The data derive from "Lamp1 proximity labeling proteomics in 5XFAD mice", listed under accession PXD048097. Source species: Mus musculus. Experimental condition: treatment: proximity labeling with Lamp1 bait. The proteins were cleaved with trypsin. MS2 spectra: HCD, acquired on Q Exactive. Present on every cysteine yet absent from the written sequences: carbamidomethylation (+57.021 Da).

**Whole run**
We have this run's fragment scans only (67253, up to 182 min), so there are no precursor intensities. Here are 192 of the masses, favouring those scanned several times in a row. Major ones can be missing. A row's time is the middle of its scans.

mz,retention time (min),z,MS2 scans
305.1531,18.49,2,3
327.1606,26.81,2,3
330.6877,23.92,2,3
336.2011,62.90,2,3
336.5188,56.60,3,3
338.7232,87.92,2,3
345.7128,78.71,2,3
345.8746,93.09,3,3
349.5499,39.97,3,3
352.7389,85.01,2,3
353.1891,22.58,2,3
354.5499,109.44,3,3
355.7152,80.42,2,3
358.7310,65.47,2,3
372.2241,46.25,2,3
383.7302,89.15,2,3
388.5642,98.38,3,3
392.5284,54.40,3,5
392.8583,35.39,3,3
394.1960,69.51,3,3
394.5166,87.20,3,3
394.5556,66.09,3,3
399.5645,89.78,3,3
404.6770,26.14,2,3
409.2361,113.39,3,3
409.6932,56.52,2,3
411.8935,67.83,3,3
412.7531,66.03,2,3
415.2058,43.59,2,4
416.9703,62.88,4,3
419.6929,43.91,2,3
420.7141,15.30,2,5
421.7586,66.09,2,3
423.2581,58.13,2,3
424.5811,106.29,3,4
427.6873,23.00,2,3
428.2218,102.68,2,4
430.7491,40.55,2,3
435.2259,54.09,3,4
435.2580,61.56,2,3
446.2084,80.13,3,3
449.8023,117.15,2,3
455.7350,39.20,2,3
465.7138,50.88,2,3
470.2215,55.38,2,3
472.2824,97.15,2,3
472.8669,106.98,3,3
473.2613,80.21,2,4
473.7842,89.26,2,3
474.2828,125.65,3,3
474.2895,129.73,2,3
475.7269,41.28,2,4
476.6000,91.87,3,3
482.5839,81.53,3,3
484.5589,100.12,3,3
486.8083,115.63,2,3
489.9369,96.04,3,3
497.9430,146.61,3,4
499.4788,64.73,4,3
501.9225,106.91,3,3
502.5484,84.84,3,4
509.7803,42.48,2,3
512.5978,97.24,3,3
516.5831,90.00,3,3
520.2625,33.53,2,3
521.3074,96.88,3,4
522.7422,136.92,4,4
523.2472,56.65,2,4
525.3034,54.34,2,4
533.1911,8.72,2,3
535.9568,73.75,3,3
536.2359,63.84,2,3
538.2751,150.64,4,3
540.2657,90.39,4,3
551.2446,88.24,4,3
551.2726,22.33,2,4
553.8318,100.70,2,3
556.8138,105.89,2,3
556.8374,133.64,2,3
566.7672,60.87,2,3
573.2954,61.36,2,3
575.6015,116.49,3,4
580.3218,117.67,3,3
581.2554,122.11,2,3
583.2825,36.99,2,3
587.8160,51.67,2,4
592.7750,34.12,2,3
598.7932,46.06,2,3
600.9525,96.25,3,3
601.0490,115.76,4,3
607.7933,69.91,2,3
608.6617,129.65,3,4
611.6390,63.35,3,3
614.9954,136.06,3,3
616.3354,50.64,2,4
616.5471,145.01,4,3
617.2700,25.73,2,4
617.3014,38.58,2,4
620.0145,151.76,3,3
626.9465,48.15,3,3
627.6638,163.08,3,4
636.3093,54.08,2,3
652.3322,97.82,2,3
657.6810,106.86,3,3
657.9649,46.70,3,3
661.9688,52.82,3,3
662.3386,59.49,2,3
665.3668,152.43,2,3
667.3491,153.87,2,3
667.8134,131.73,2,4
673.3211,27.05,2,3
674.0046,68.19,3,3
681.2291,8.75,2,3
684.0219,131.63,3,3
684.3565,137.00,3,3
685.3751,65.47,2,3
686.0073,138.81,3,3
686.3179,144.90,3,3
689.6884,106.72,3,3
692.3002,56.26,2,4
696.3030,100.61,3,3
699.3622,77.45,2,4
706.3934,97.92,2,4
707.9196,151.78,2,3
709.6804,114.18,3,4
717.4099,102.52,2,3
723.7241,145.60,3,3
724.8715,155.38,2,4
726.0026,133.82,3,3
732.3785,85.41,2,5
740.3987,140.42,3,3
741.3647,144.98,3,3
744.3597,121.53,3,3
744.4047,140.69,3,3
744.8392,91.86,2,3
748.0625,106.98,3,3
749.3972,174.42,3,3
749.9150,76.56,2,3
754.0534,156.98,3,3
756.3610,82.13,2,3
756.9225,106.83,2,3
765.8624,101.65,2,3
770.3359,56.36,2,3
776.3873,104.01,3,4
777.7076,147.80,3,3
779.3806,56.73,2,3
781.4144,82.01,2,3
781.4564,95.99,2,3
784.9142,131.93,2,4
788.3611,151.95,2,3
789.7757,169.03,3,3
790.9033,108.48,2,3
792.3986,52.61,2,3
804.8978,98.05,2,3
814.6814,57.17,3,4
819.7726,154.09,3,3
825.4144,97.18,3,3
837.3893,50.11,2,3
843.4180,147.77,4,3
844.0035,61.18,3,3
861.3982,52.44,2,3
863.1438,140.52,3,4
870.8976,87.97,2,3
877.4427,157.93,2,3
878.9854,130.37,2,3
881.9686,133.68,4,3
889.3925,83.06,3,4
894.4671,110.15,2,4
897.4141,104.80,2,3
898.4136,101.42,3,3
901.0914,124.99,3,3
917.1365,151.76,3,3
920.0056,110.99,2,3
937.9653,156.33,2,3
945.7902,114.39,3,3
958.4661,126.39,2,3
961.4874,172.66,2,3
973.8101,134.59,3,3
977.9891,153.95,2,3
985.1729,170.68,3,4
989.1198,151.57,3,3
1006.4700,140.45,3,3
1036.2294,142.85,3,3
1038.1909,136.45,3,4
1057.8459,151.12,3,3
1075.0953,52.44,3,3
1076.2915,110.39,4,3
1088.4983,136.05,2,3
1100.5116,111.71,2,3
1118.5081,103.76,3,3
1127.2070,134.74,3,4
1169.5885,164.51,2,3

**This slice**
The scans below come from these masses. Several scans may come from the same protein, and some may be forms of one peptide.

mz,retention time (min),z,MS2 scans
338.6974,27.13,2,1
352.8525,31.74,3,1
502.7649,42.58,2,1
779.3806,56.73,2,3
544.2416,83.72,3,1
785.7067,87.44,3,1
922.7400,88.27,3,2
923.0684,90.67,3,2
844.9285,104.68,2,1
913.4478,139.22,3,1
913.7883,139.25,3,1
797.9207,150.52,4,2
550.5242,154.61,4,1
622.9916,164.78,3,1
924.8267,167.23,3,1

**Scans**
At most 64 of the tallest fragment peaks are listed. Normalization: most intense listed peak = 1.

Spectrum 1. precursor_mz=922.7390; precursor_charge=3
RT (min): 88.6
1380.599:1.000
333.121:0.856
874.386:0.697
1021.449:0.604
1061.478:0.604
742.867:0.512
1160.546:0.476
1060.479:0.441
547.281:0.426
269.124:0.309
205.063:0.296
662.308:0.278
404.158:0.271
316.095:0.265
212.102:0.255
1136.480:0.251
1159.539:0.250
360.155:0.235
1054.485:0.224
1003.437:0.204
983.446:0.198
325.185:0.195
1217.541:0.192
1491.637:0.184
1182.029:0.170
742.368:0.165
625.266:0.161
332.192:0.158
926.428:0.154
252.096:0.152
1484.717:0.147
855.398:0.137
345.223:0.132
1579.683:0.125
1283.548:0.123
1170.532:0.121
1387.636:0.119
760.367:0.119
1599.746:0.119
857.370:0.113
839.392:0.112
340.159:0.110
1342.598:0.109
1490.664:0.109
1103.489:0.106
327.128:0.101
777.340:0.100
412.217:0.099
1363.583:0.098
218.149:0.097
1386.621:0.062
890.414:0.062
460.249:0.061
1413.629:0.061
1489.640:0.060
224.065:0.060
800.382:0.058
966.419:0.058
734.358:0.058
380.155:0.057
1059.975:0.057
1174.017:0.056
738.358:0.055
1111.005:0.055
Putative IDs: {"M[+15.9949]GQAGSTISNSHAQPFDFPDDSQNAK": 0.99}
Fragment annotation: 205.063: b2, 218.149: y2, 269.124: b3-CH4SO, 316.095: b3-NH3, 332.192: y3, 333.121: b3, 340.159: b4-CH4SO, 360.155: int(PFD), 404.158: b4, 460.249: y4, 547.281: y5, 662.308: y6, 777.340: y7, 874.386: y8, 1003.437: y9-H2O, 1021.449: y9, 1136.480: y10, 1182.029: y22^2, 1217.541: y23^2, 1283.548: y11, 1363.583: y12-NH3, 1380.599: y12, 1491.637: y13-NH3, 1579.683: y14

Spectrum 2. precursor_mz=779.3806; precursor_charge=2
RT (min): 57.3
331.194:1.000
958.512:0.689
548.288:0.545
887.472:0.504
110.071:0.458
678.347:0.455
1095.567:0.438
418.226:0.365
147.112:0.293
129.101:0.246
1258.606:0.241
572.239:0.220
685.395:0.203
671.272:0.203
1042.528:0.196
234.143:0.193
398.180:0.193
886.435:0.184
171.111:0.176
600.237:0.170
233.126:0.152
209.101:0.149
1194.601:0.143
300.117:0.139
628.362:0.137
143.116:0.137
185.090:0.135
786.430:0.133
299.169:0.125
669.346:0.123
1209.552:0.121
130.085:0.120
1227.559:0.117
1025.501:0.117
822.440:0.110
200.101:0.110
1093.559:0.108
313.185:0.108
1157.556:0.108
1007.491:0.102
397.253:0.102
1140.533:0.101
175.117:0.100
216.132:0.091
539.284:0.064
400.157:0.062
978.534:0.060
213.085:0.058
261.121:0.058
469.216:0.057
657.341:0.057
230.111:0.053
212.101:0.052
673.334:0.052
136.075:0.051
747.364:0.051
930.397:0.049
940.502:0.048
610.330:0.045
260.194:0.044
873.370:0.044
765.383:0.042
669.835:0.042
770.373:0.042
Putative IDs: {"SDPYHATTGPLSPSK": 0.99}
Fragment annotation: 110.071: imm. H, 129.101: y1-H2O, 130.085: y1-NH3, 136.075: imm. Y, 147.112: y1, 185.090: int(SP), 209.101: int(HA), 213.085: int(DP), 216.132: y2-H2O, 233.126: int(PY-CO), 234.143: y2, 261.121: int(PY), 300.117: b3, 313.185: y3-H2O, 331.194: y3, 398.180: int(PYH), 418.226: y4, 469.216: int(PYHA), 539.284: y11-H2O^2, 548.288: y11^2, 572.239: a5, 600.237: b5, 628.362: y6, 669.346: y13-H2O^2, 669.835: y13-NH3^2, 671.272: b6, 678.347: y13^2, 770.373: precursor-H2O^2, 786.430: y8, 873.370: b8, 887.472: y9, 930.397: b9, 940.502: y10-H2O, 958.512: y10, 1095.567: y11, 1140.533: b11, 1209.552: b12-H2O, 1227.559: b12

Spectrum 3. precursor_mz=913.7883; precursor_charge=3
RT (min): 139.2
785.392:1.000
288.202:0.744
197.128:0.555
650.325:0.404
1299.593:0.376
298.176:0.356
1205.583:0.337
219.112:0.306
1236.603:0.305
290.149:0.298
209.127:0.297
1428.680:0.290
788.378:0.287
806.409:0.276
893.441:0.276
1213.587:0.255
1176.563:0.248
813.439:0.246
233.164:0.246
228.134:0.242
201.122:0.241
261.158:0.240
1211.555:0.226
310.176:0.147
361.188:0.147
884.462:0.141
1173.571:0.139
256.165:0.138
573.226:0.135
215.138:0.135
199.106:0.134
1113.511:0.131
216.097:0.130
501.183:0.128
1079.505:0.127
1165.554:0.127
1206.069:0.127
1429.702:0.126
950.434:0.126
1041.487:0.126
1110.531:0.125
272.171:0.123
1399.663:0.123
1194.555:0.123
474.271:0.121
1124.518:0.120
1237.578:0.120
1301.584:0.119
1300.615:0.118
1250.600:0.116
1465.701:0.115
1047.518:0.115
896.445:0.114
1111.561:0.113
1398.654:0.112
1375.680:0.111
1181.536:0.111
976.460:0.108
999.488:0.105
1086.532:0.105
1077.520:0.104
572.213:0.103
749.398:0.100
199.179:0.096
Putative IDs: {"FAAALVSQVQM[+15.9949]EAAQEYVPFHQEK at M+2": 0.90}
Fragment annotation: 219.112: b2, 256.165: int(AAL), 290.149: b3, 361.188: b4, 474.271: b5, 785.392: y6, 788.378: y13^2, 884.462: y7, 1047.518: y8, 1176.563: y9, 1375.680: y11, 1428.680: y12-H2O

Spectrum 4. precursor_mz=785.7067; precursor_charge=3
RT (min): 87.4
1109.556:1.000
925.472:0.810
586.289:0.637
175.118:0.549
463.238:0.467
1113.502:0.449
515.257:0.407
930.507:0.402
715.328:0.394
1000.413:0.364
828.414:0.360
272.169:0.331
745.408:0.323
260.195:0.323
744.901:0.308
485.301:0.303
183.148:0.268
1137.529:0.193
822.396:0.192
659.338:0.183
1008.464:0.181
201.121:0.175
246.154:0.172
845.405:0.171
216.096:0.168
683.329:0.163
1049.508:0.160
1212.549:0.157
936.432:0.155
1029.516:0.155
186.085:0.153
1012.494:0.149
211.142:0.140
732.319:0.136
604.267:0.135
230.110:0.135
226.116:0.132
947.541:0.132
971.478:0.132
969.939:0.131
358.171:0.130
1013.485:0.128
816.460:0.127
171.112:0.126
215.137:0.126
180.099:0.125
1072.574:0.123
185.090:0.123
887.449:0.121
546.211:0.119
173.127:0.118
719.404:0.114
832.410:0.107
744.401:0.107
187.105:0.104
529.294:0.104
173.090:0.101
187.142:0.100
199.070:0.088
Putative IDs: {"SSSGASSPLSAEGQPSPLEAPNER": 0.90}
Fragment annotation: 175.118: y1, 216.096: int(SGA), 358.171: y6^2, 463.238: y8^2, 515.257: y4, 546.211: b7-H2O, 586.289: y5, 715.328: y6, 828.414: y7, 887.449: y17-H2O^2, 925.472: y8, 1012.494: y9, 1109.556: y10

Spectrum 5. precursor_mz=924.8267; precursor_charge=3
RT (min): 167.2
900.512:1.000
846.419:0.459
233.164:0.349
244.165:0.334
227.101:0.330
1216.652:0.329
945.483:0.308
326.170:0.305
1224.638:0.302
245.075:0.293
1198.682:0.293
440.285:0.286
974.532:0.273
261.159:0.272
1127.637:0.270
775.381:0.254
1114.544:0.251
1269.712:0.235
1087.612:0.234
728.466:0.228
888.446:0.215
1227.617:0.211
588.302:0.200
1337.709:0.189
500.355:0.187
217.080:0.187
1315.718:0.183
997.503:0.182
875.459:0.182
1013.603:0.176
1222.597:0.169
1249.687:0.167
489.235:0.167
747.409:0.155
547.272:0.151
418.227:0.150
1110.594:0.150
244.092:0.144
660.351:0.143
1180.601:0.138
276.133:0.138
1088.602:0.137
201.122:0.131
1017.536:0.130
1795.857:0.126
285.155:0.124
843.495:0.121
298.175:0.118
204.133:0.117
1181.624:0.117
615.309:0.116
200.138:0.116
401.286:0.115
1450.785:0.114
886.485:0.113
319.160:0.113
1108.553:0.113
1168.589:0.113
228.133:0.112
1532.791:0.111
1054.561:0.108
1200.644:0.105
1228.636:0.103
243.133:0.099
Putative IDs: {"IALSLM[+15.9949]DQPELFQAANLGDLDVLLR at M+1": 0.98}
Fragment annotation: 285.155: int(NLG), 401.286: y3, 500.355: y4, 615.309: int(PELFQ), 728.466: y6, 843.495: y7, 888.446: b8, 900.512: y8, 1013.603: y9, 1114.544: b10, 1127.637: y10, 1198.682: y11, 1227.617: b11, 1228.636: y22-H2O^2, 1269.712: y12

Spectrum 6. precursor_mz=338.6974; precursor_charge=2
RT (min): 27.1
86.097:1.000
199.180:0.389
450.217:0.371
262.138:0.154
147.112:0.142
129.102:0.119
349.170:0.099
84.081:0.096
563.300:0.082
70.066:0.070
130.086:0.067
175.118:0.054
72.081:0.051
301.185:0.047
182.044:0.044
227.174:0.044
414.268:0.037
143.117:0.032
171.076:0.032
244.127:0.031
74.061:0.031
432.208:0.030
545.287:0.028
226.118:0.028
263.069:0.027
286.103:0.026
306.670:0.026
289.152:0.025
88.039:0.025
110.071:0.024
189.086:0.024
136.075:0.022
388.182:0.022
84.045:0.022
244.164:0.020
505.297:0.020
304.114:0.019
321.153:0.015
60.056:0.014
Putative IDs: {"ILTVSGS": 0.75, "none of these": 0.25}
Fragment annotation: 72.081: imm. V, 74.061: imm. T, 86.097: imm. L/I, 88.039: y1-H2O, 199.180: a2, 226.118: int(VSG-H2O), 227.174: b2, 244.127: int(VSG), 349.170: y4, 432.208: y5-H2O, 450.217: y5, 545.287: y6-H2O, 563.300: y6

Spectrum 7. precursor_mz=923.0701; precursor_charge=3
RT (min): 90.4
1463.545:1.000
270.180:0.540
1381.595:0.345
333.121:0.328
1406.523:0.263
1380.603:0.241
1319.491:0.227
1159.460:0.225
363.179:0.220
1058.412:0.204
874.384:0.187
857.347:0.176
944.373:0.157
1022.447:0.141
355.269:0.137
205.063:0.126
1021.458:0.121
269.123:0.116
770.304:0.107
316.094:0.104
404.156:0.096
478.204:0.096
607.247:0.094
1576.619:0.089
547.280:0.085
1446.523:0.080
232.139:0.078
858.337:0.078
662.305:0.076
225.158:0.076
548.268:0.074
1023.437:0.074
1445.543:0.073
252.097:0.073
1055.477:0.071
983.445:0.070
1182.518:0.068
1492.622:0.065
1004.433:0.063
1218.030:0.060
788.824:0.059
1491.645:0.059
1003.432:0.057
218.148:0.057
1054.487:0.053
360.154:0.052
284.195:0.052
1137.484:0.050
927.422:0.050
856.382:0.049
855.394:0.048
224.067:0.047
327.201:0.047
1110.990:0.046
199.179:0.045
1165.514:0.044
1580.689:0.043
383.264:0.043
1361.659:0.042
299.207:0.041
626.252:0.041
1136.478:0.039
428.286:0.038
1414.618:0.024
Putative IDs: {"M[+15.9949]GQAGSTISNSHAQ[+0.9840]PFDFPDDSQNAK": 0.40, "none of these": 0.60}
Fragment annotation: 205.063: b2, 218.148: y2, 269.123: b3-CH4SO, 316.094: b3-NH3, 333.121: b3, 360.154: int(PFD), 404.156: b4, 547.280: y5, 662.305: y6, 856.382: y8-H2O, 874.384: y8, 1003.432: y18^2, 1004.433: y9-NH3, 1021.458: y9, 1136.478: y10, 1137.484: y10+i, 1182.518: y22^2, 1218.030: y23^2, 1380.603: y12, 1381.595: y12+i, 1491.645: y13-H2O, 1492.622: y13-NH3, 1580.689: y14

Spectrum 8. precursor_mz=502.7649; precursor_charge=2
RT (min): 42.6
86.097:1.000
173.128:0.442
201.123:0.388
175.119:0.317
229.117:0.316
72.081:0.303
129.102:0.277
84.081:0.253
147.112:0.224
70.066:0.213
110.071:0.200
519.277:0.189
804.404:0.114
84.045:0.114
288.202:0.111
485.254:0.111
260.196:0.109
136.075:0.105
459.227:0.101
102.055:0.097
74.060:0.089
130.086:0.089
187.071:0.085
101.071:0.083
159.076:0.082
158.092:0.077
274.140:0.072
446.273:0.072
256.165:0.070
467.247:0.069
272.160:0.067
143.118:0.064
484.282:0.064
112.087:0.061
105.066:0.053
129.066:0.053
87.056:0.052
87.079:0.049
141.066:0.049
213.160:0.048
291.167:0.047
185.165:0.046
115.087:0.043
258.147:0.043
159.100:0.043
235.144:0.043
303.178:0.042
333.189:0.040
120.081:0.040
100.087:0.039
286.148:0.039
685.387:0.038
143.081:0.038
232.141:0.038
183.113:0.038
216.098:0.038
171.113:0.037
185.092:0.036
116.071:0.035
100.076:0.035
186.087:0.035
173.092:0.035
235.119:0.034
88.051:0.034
Putative IDs: {"SIAVDPSTSK": 0.90}
Fragment annotation: 70.066: imm. P, 72.081: imm. V, 74.060: imm. T, 84.081: imm. K-NH3, 86.097: imm. L/I, 129.102: y1-H2O, 130.086: y1-NH3, 143.118: int(AV-CO), 147.112: y1, 171.113: int(AV), 173.128: a2, 183.113: b2-H2O, 185.092: int(PS), 201.123: b2, 272.160: b3, 519.277: y5, 804.404: y8

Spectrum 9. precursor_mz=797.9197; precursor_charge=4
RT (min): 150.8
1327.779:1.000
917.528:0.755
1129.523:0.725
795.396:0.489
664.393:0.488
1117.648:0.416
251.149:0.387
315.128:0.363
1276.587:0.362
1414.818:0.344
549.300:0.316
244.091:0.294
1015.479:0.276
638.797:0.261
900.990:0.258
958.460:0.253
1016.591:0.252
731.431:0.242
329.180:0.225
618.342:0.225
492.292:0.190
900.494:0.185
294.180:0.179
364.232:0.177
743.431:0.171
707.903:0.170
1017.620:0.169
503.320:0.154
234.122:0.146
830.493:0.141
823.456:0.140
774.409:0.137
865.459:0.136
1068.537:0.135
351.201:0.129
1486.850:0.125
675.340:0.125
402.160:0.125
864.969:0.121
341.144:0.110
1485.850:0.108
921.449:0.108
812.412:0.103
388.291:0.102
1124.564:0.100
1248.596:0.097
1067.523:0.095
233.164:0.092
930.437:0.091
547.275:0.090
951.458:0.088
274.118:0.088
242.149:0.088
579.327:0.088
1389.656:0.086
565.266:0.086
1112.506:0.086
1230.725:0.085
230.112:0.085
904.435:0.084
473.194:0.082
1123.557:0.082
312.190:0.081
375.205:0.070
Putative IDs: {"LHLQSTDYGNFLANEASPLTVSVIDDKLK": 0.99}
Fragment annotation: 242.149: int(LQ), 244.091: int(NE), 251.149: b2, 294.180: int(PLT-H2O), 312.190: int(PLT), 315.128: int(ANE), 329.180: int(LQS), 364.232: b3, 388.291: y3, 402.160: int(NEAS), 492.292: b4, 503.320: y4, 565.266: b10^2, 579.327: b5, 618.342: y5, 638.797: b11^2, 664.393: y12^2, 707.903: y13^2, 731.431: y6, 743.431: y14^2, 795.396: b7, 830.493: y7, 864.969: y16^2, 900.494: y17^2, 900.990: y17^2+i, 917.528: y8, 958.460: b8, 1015.479: b9, 1016.591: y9, 1112.506: b10-NH3, 1117.648: y10, 1129.523: b10, 1230.725: y11, 1248.596: a11, 1276.587: b11, 1327.779: y12, 1389.656: b12, 1414.818: y13, 1485.850: y14, 1486.850: y14+i

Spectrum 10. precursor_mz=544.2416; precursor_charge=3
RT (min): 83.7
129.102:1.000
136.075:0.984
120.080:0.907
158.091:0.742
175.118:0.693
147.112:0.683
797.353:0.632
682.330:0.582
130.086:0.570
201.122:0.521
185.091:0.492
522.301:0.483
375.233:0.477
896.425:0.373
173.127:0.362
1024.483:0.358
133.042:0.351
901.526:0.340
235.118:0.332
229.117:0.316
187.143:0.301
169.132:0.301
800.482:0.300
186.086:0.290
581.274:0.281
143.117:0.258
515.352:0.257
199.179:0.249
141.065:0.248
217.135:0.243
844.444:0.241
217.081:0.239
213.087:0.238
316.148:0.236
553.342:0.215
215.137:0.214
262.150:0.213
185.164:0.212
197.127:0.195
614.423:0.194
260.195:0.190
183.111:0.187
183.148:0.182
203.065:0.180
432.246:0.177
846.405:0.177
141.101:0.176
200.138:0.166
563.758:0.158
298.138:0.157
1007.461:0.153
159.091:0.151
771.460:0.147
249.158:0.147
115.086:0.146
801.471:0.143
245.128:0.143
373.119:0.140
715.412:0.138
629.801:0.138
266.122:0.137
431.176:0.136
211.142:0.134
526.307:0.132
Putative IDs: {"DPCPHQVDCFLSR": 0.99}
Fragment annotation: 120.080: imm. F, 133.042: imm. C(cam), 158.091: y1-NH3, 175.118: y1, 185.091: a2, 213.087: b2, 262.150: y2, 373.119: b3, 375.233: y3, 522.301: y4, 581.274: y9^2, 629.801: y10^2, 682.330: y5, 797.353: y6, 896.425: y7, 1007.461: y8-NH3, 1024.483: y8

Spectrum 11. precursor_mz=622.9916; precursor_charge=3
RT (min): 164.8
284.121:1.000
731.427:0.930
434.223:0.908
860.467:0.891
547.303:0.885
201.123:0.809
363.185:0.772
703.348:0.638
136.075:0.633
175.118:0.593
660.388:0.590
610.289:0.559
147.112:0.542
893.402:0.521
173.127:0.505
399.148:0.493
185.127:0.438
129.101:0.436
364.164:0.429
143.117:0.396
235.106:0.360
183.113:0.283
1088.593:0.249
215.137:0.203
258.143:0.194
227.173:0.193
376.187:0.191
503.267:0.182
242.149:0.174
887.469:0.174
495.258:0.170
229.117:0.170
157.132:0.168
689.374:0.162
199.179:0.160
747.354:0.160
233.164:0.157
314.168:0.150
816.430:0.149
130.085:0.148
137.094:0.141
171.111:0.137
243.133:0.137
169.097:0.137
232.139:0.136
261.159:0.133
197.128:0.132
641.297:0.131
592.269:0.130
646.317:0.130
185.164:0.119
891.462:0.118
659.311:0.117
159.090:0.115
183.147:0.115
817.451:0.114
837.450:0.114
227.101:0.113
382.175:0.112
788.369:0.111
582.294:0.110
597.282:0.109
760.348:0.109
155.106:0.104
Putative IDs: {"FSFIDPADIEAIIASEK at M+1": 0.99}
Fragment annotation: 129.101: y1-H2O, 130.085: y1-NH3, 147.112: y1, 157.132: int(AI-CO), 169.097: int(PA), 185.127: int(AI), 199.179: int(II-CO), 201.123: int(ID-CO), 215.137: int(IE-CO), 227.173: int(II), 229.117: int(ID), 233.164: int(FI-CO), 235.106: b2, 243.133: int(IE), 258.143: y2-H2O, 261.159: int(FI), 284.121: int(DPA), 314.168: int(IEA), 363.185: y3, 364.164: b3-H2O, 376.187: int(FID), 382.175: b3, 399.148: int(DPAD), 434.223: y4, 495.258: b4, 547.303: y5, 582.294: a5, 592.269: b5-H2O, 597.282: int(PADIEA), 610.289: b5, 660.388: y6, 731.427: y7, 816.430: y15^2, 860.467: y8, 893.402: b8, 1088.593: y10

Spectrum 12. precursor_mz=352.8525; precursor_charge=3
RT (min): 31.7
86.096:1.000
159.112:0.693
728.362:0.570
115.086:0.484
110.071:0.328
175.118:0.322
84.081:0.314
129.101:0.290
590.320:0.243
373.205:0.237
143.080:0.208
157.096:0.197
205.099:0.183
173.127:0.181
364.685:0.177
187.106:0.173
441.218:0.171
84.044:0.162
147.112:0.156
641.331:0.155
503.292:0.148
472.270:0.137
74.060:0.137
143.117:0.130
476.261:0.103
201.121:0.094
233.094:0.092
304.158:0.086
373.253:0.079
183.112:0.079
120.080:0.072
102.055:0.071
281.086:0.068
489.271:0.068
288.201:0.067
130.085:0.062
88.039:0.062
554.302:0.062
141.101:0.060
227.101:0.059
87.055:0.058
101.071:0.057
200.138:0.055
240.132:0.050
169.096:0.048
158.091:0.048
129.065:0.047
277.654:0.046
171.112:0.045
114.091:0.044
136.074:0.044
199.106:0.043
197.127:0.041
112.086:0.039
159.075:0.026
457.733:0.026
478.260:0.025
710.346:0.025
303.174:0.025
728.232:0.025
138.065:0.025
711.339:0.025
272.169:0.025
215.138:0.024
Putative IDs: {"AASVSSLHER": 0.99}
Fragment annotation: 84.044: imm. E-H2O, 86.096: imm. L/I, 102.055: imm. E, 110.071: imm. H, 112.086: imm. R-NH3, 115.086: a2, 143.080: b2, 158.091: y1-NH3, 159.075: int(AS), 159.112: int(SV-CO), 169.096: int(SV-H2O), 173.127: int(SL-CO), 175.118: y1, 183.112: int(SL-H2O), 187.106: int(SV), 201.121: int(SL), 277.654: y4^2, 304.158: y2, 364.685: y6^2, 441.218: y3, 457.733: y8^2, 554.302: y4, 641.331: y5, 710.346: y6-H2O, 711.339: y6-NH3, 728.362: y6

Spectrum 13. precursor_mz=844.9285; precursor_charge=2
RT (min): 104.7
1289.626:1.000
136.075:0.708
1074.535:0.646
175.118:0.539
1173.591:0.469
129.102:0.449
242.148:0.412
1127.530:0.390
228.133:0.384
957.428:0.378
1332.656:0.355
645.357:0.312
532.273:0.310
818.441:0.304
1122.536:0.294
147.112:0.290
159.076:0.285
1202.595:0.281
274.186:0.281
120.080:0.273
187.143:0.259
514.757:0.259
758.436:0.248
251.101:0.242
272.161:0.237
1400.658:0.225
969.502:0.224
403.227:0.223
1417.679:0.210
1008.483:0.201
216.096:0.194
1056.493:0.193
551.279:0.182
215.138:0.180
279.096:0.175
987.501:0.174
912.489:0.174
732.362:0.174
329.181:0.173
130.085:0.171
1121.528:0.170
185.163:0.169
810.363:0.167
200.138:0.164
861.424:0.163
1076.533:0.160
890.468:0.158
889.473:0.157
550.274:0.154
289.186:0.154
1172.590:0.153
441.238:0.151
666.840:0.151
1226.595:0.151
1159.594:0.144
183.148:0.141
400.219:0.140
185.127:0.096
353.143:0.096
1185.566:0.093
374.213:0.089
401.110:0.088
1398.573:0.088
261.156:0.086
Putative IDs: {"SALQSQSNDLLEEVR": 0.99}
Fragment annotation: 159.076: b2, 175.118: y1, 272.161: b3, 274.186: y2, 329.181: int(LQS), 400.219: b4, 403.227: y3, 532.273: y4, 645.357: y5, 758.436: y6, 969.502: y8-H2O, 987.501: y8, 1074.535: y9, 1185.566: y10-NH3, 1202.595: y10, 1289.626: y11, 1400.658: y12-NH3, 1417.679: y12
Likely interfering peptide: YDGQVAVFGSDFQEK/2 at m/z 845.39, with 147.112: y1, 279.096: b2, 551.279: y4, 810.363: y7, 957.428: y8, 1056.493: y9, 1127.530: y10, 1226.595: y11

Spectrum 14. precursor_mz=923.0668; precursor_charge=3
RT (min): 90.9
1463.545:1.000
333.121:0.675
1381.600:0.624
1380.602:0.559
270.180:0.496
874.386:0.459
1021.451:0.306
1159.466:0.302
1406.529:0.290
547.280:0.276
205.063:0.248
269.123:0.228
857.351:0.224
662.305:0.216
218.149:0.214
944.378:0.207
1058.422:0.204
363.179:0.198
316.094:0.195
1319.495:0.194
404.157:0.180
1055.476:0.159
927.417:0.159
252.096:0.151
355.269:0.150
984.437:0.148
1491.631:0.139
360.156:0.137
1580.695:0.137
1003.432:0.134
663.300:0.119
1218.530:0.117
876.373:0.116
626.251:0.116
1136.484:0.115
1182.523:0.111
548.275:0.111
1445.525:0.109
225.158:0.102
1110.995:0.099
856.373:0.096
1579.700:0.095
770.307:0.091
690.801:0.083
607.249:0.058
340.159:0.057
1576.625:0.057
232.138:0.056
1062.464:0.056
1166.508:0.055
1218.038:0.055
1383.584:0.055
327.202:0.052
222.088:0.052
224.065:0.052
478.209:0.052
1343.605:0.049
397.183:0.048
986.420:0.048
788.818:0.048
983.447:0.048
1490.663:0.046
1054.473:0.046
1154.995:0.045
Compared with scan 1, the neutral mass is about 0.98 Da heavier. Recurring here: scan 1's y2, y5, y6, y8, y9, y10, y12 and y14. Shifted by that mass, divided by the ion's charge: scan 1's y22^2 to 1182.523, y23^2 to 1218.038.
Putative IDs: {"M[+15.9949]GQAGSTISN[+0.9840]SHAQPFDFPDDSQNAK": 0.85, "M[+15.9949]GQAGSTISNSHAQ[+0.9840]PFDFPDDSQNAK": 0.10}
Positional isomers that this scan does not fully resolve.
Fragment annotation (top candidate): 205.063: b2, 218.149: y2, 269.123: b3-CH4SO, 316.094: b3-NH3, 333.121: b3, 340.159: b4-CH4SO, 360.156: int(PFD), 397.183: b5-CH4SO, 404.157: b4, 547.280: y5, 662.305: y6, 690.801: y12^2, 856.373: y8-H2O, 857.351: y8-NH3, 874.386: y8, 1003.432: y18^2, 1021.451: y9, 1136.484: y10, 1182.523: y22^2, 1218.038: y23^2, 1218.530: y23^2+i, 1380.602: y12, 1381.600: y12+i, 1490.663: y13-H2O, 1491.631: y13-NH3, 1579.700: y14, 1580.695: y14+i

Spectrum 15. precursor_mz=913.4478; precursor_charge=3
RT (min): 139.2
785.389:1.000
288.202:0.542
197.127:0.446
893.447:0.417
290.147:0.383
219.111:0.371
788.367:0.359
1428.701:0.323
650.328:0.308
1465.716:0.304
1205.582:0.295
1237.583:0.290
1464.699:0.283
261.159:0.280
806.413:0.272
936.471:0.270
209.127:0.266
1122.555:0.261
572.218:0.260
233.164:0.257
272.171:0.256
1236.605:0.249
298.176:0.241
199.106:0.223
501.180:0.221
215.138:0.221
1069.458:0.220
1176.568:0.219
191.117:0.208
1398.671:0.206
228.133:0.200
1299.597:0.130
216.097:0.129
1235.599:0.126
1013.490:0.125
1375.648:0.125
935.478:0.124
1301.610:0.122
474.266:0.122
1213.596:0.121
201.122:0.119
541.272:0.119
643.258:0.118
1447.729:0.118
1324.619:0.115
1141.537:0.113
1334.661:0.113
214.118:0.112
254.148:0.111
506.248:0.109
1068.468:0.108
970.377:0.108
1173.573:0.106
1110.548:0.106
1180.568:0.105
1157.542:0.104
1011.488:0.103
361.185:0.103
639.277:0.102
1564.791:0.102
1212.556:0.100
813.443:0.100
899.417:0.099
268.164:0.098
Putative IDs: {"FAAALVSQVQM[+15.9949]EAAQEYVPFHQEK at M+1": 0.85, "none of these": 0.15}
Fragment annotation: 191.117: a2, 214.118: int(AAA), 219.111: b2, 290.147: b3, 361.185: b4, 474.266: b5, 541.272: y4, 785.389: y6, 788.367: y13^2, 1176.568: y9, 1180.568: y20-NH3^2, 1375.648: y11, 1428.701: y12-H2O

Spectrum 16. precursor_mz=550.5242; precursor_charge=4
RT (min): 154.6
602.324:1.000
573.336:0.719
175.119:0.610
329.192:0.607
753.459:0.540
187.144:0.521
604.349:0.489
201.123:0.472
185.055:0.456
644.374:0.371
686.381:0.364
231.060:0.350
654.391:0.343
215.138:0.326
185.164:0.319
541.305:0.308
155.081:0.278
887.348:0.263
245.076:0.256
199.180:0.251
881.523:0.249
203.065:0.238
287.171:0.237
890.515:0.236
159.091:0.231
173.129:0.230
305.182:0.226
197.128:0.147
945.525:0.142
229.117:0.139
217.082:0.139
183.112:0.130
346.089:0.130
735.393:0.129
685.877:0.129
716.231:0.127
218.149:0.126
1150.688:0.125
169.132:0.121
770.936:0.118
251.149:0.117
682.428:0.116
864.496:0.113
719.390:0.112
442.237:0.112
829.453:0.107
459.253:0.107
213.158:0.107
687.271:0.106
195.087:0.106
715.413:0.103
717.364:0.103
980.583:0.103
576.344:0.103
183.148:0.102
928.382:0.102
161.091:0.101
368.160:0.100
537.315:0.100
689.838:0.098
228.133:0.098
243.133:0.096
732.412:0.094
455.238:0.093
Putative IDs: {"DDDESPGLYGFLHVIVHSAK": 0.99}
Fragment annotation: 201.123: y2-NH3, 203.065: a2, 218.149: y2, 231.060: b2, 287.171: y3-H2O, 305.182: y3, 346.089: b3, 368.160: int(YGF), 442.237: y4, 455.238: int(GFLH), 541.305: y5, 604.349: y11^2, 654.391: y6, 685.877: y12^2, 716.231: b7, 753.459: y7, 770.936: y14^2, 890.515: y8, 1150.688: y10

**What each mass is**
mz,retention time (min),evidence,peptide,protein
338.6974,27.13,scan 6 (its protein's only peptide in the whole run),ILTVSGS (uncertain),"Or6k14, if the peptide is right (rests on one peptide)"
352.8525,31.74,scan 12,AASVSSLHER,Kif1a
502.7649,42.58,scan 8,SIAVDPSTSK,Akap9
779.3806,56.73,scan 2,SDPYHATTGPLSPSK,Gja1
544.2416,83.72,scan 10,DPCPHQVDCFLSR,Gja1
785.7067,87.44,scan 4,SSSGASSPLSAEGQPSPLEAPNER,Kif1a
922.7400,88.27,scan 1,M[+15.9949]GQAGSTISNSHAQPFDFPDDSQNAK,Gja1
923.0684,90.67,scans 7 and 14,M[+15.9949]GQAGSTISN[+0.9840]SHAQPFDFPDDSQNAK (site uncertain),Gja1
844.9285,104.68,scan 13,SALQSQSNDLLEEVR,Akap9
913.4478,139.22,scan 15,FAAALVSQVQM[+15.9949]EAAQEYVPFHQEK at M+1,Akap9
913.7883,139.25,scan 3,FAAALVSQVQM[+15.9949]EAAQEYVPFHQEK at M+2,Akap9
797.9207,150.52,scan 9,LHLQSTDYGNFLANEASPLTVSVIDDKLK,Atp6v0d1
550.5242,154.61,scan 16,DDDESPGLYGFLHVIVHSAK,Abr
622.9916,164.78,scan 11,FSFIDPADIEAIIASEK at M+1,Akap9
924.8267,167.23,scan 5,IALSLM[+15.9949]DQPELFQAANLGDLDVLLR at M+1,Pex5l

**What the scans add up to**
- Scans 1, 2, 10 and 14: 3 peptides of Gap junction alpha-1 protein (Gja1, P23242). These scans cover residues 190-202, 244-258 and 320-345 of its 382 residues. Scan 7 may belong here too.
- Scans 3, 8, 11, 13 and 15: 4 peptides of A-kinase anchor protein 9 (Akap9, Q70FJ1). These scans cover residues 503-517, 782-791, 2506-2529 and 3526-3542 of its 3797 residues.
- Scans 4 and 12: 2 peptides of Kinesin-like protein KIF1A (Kif1a, P33173). These scans cover residues 414-423 and 1429-1452 of its 1695 residues.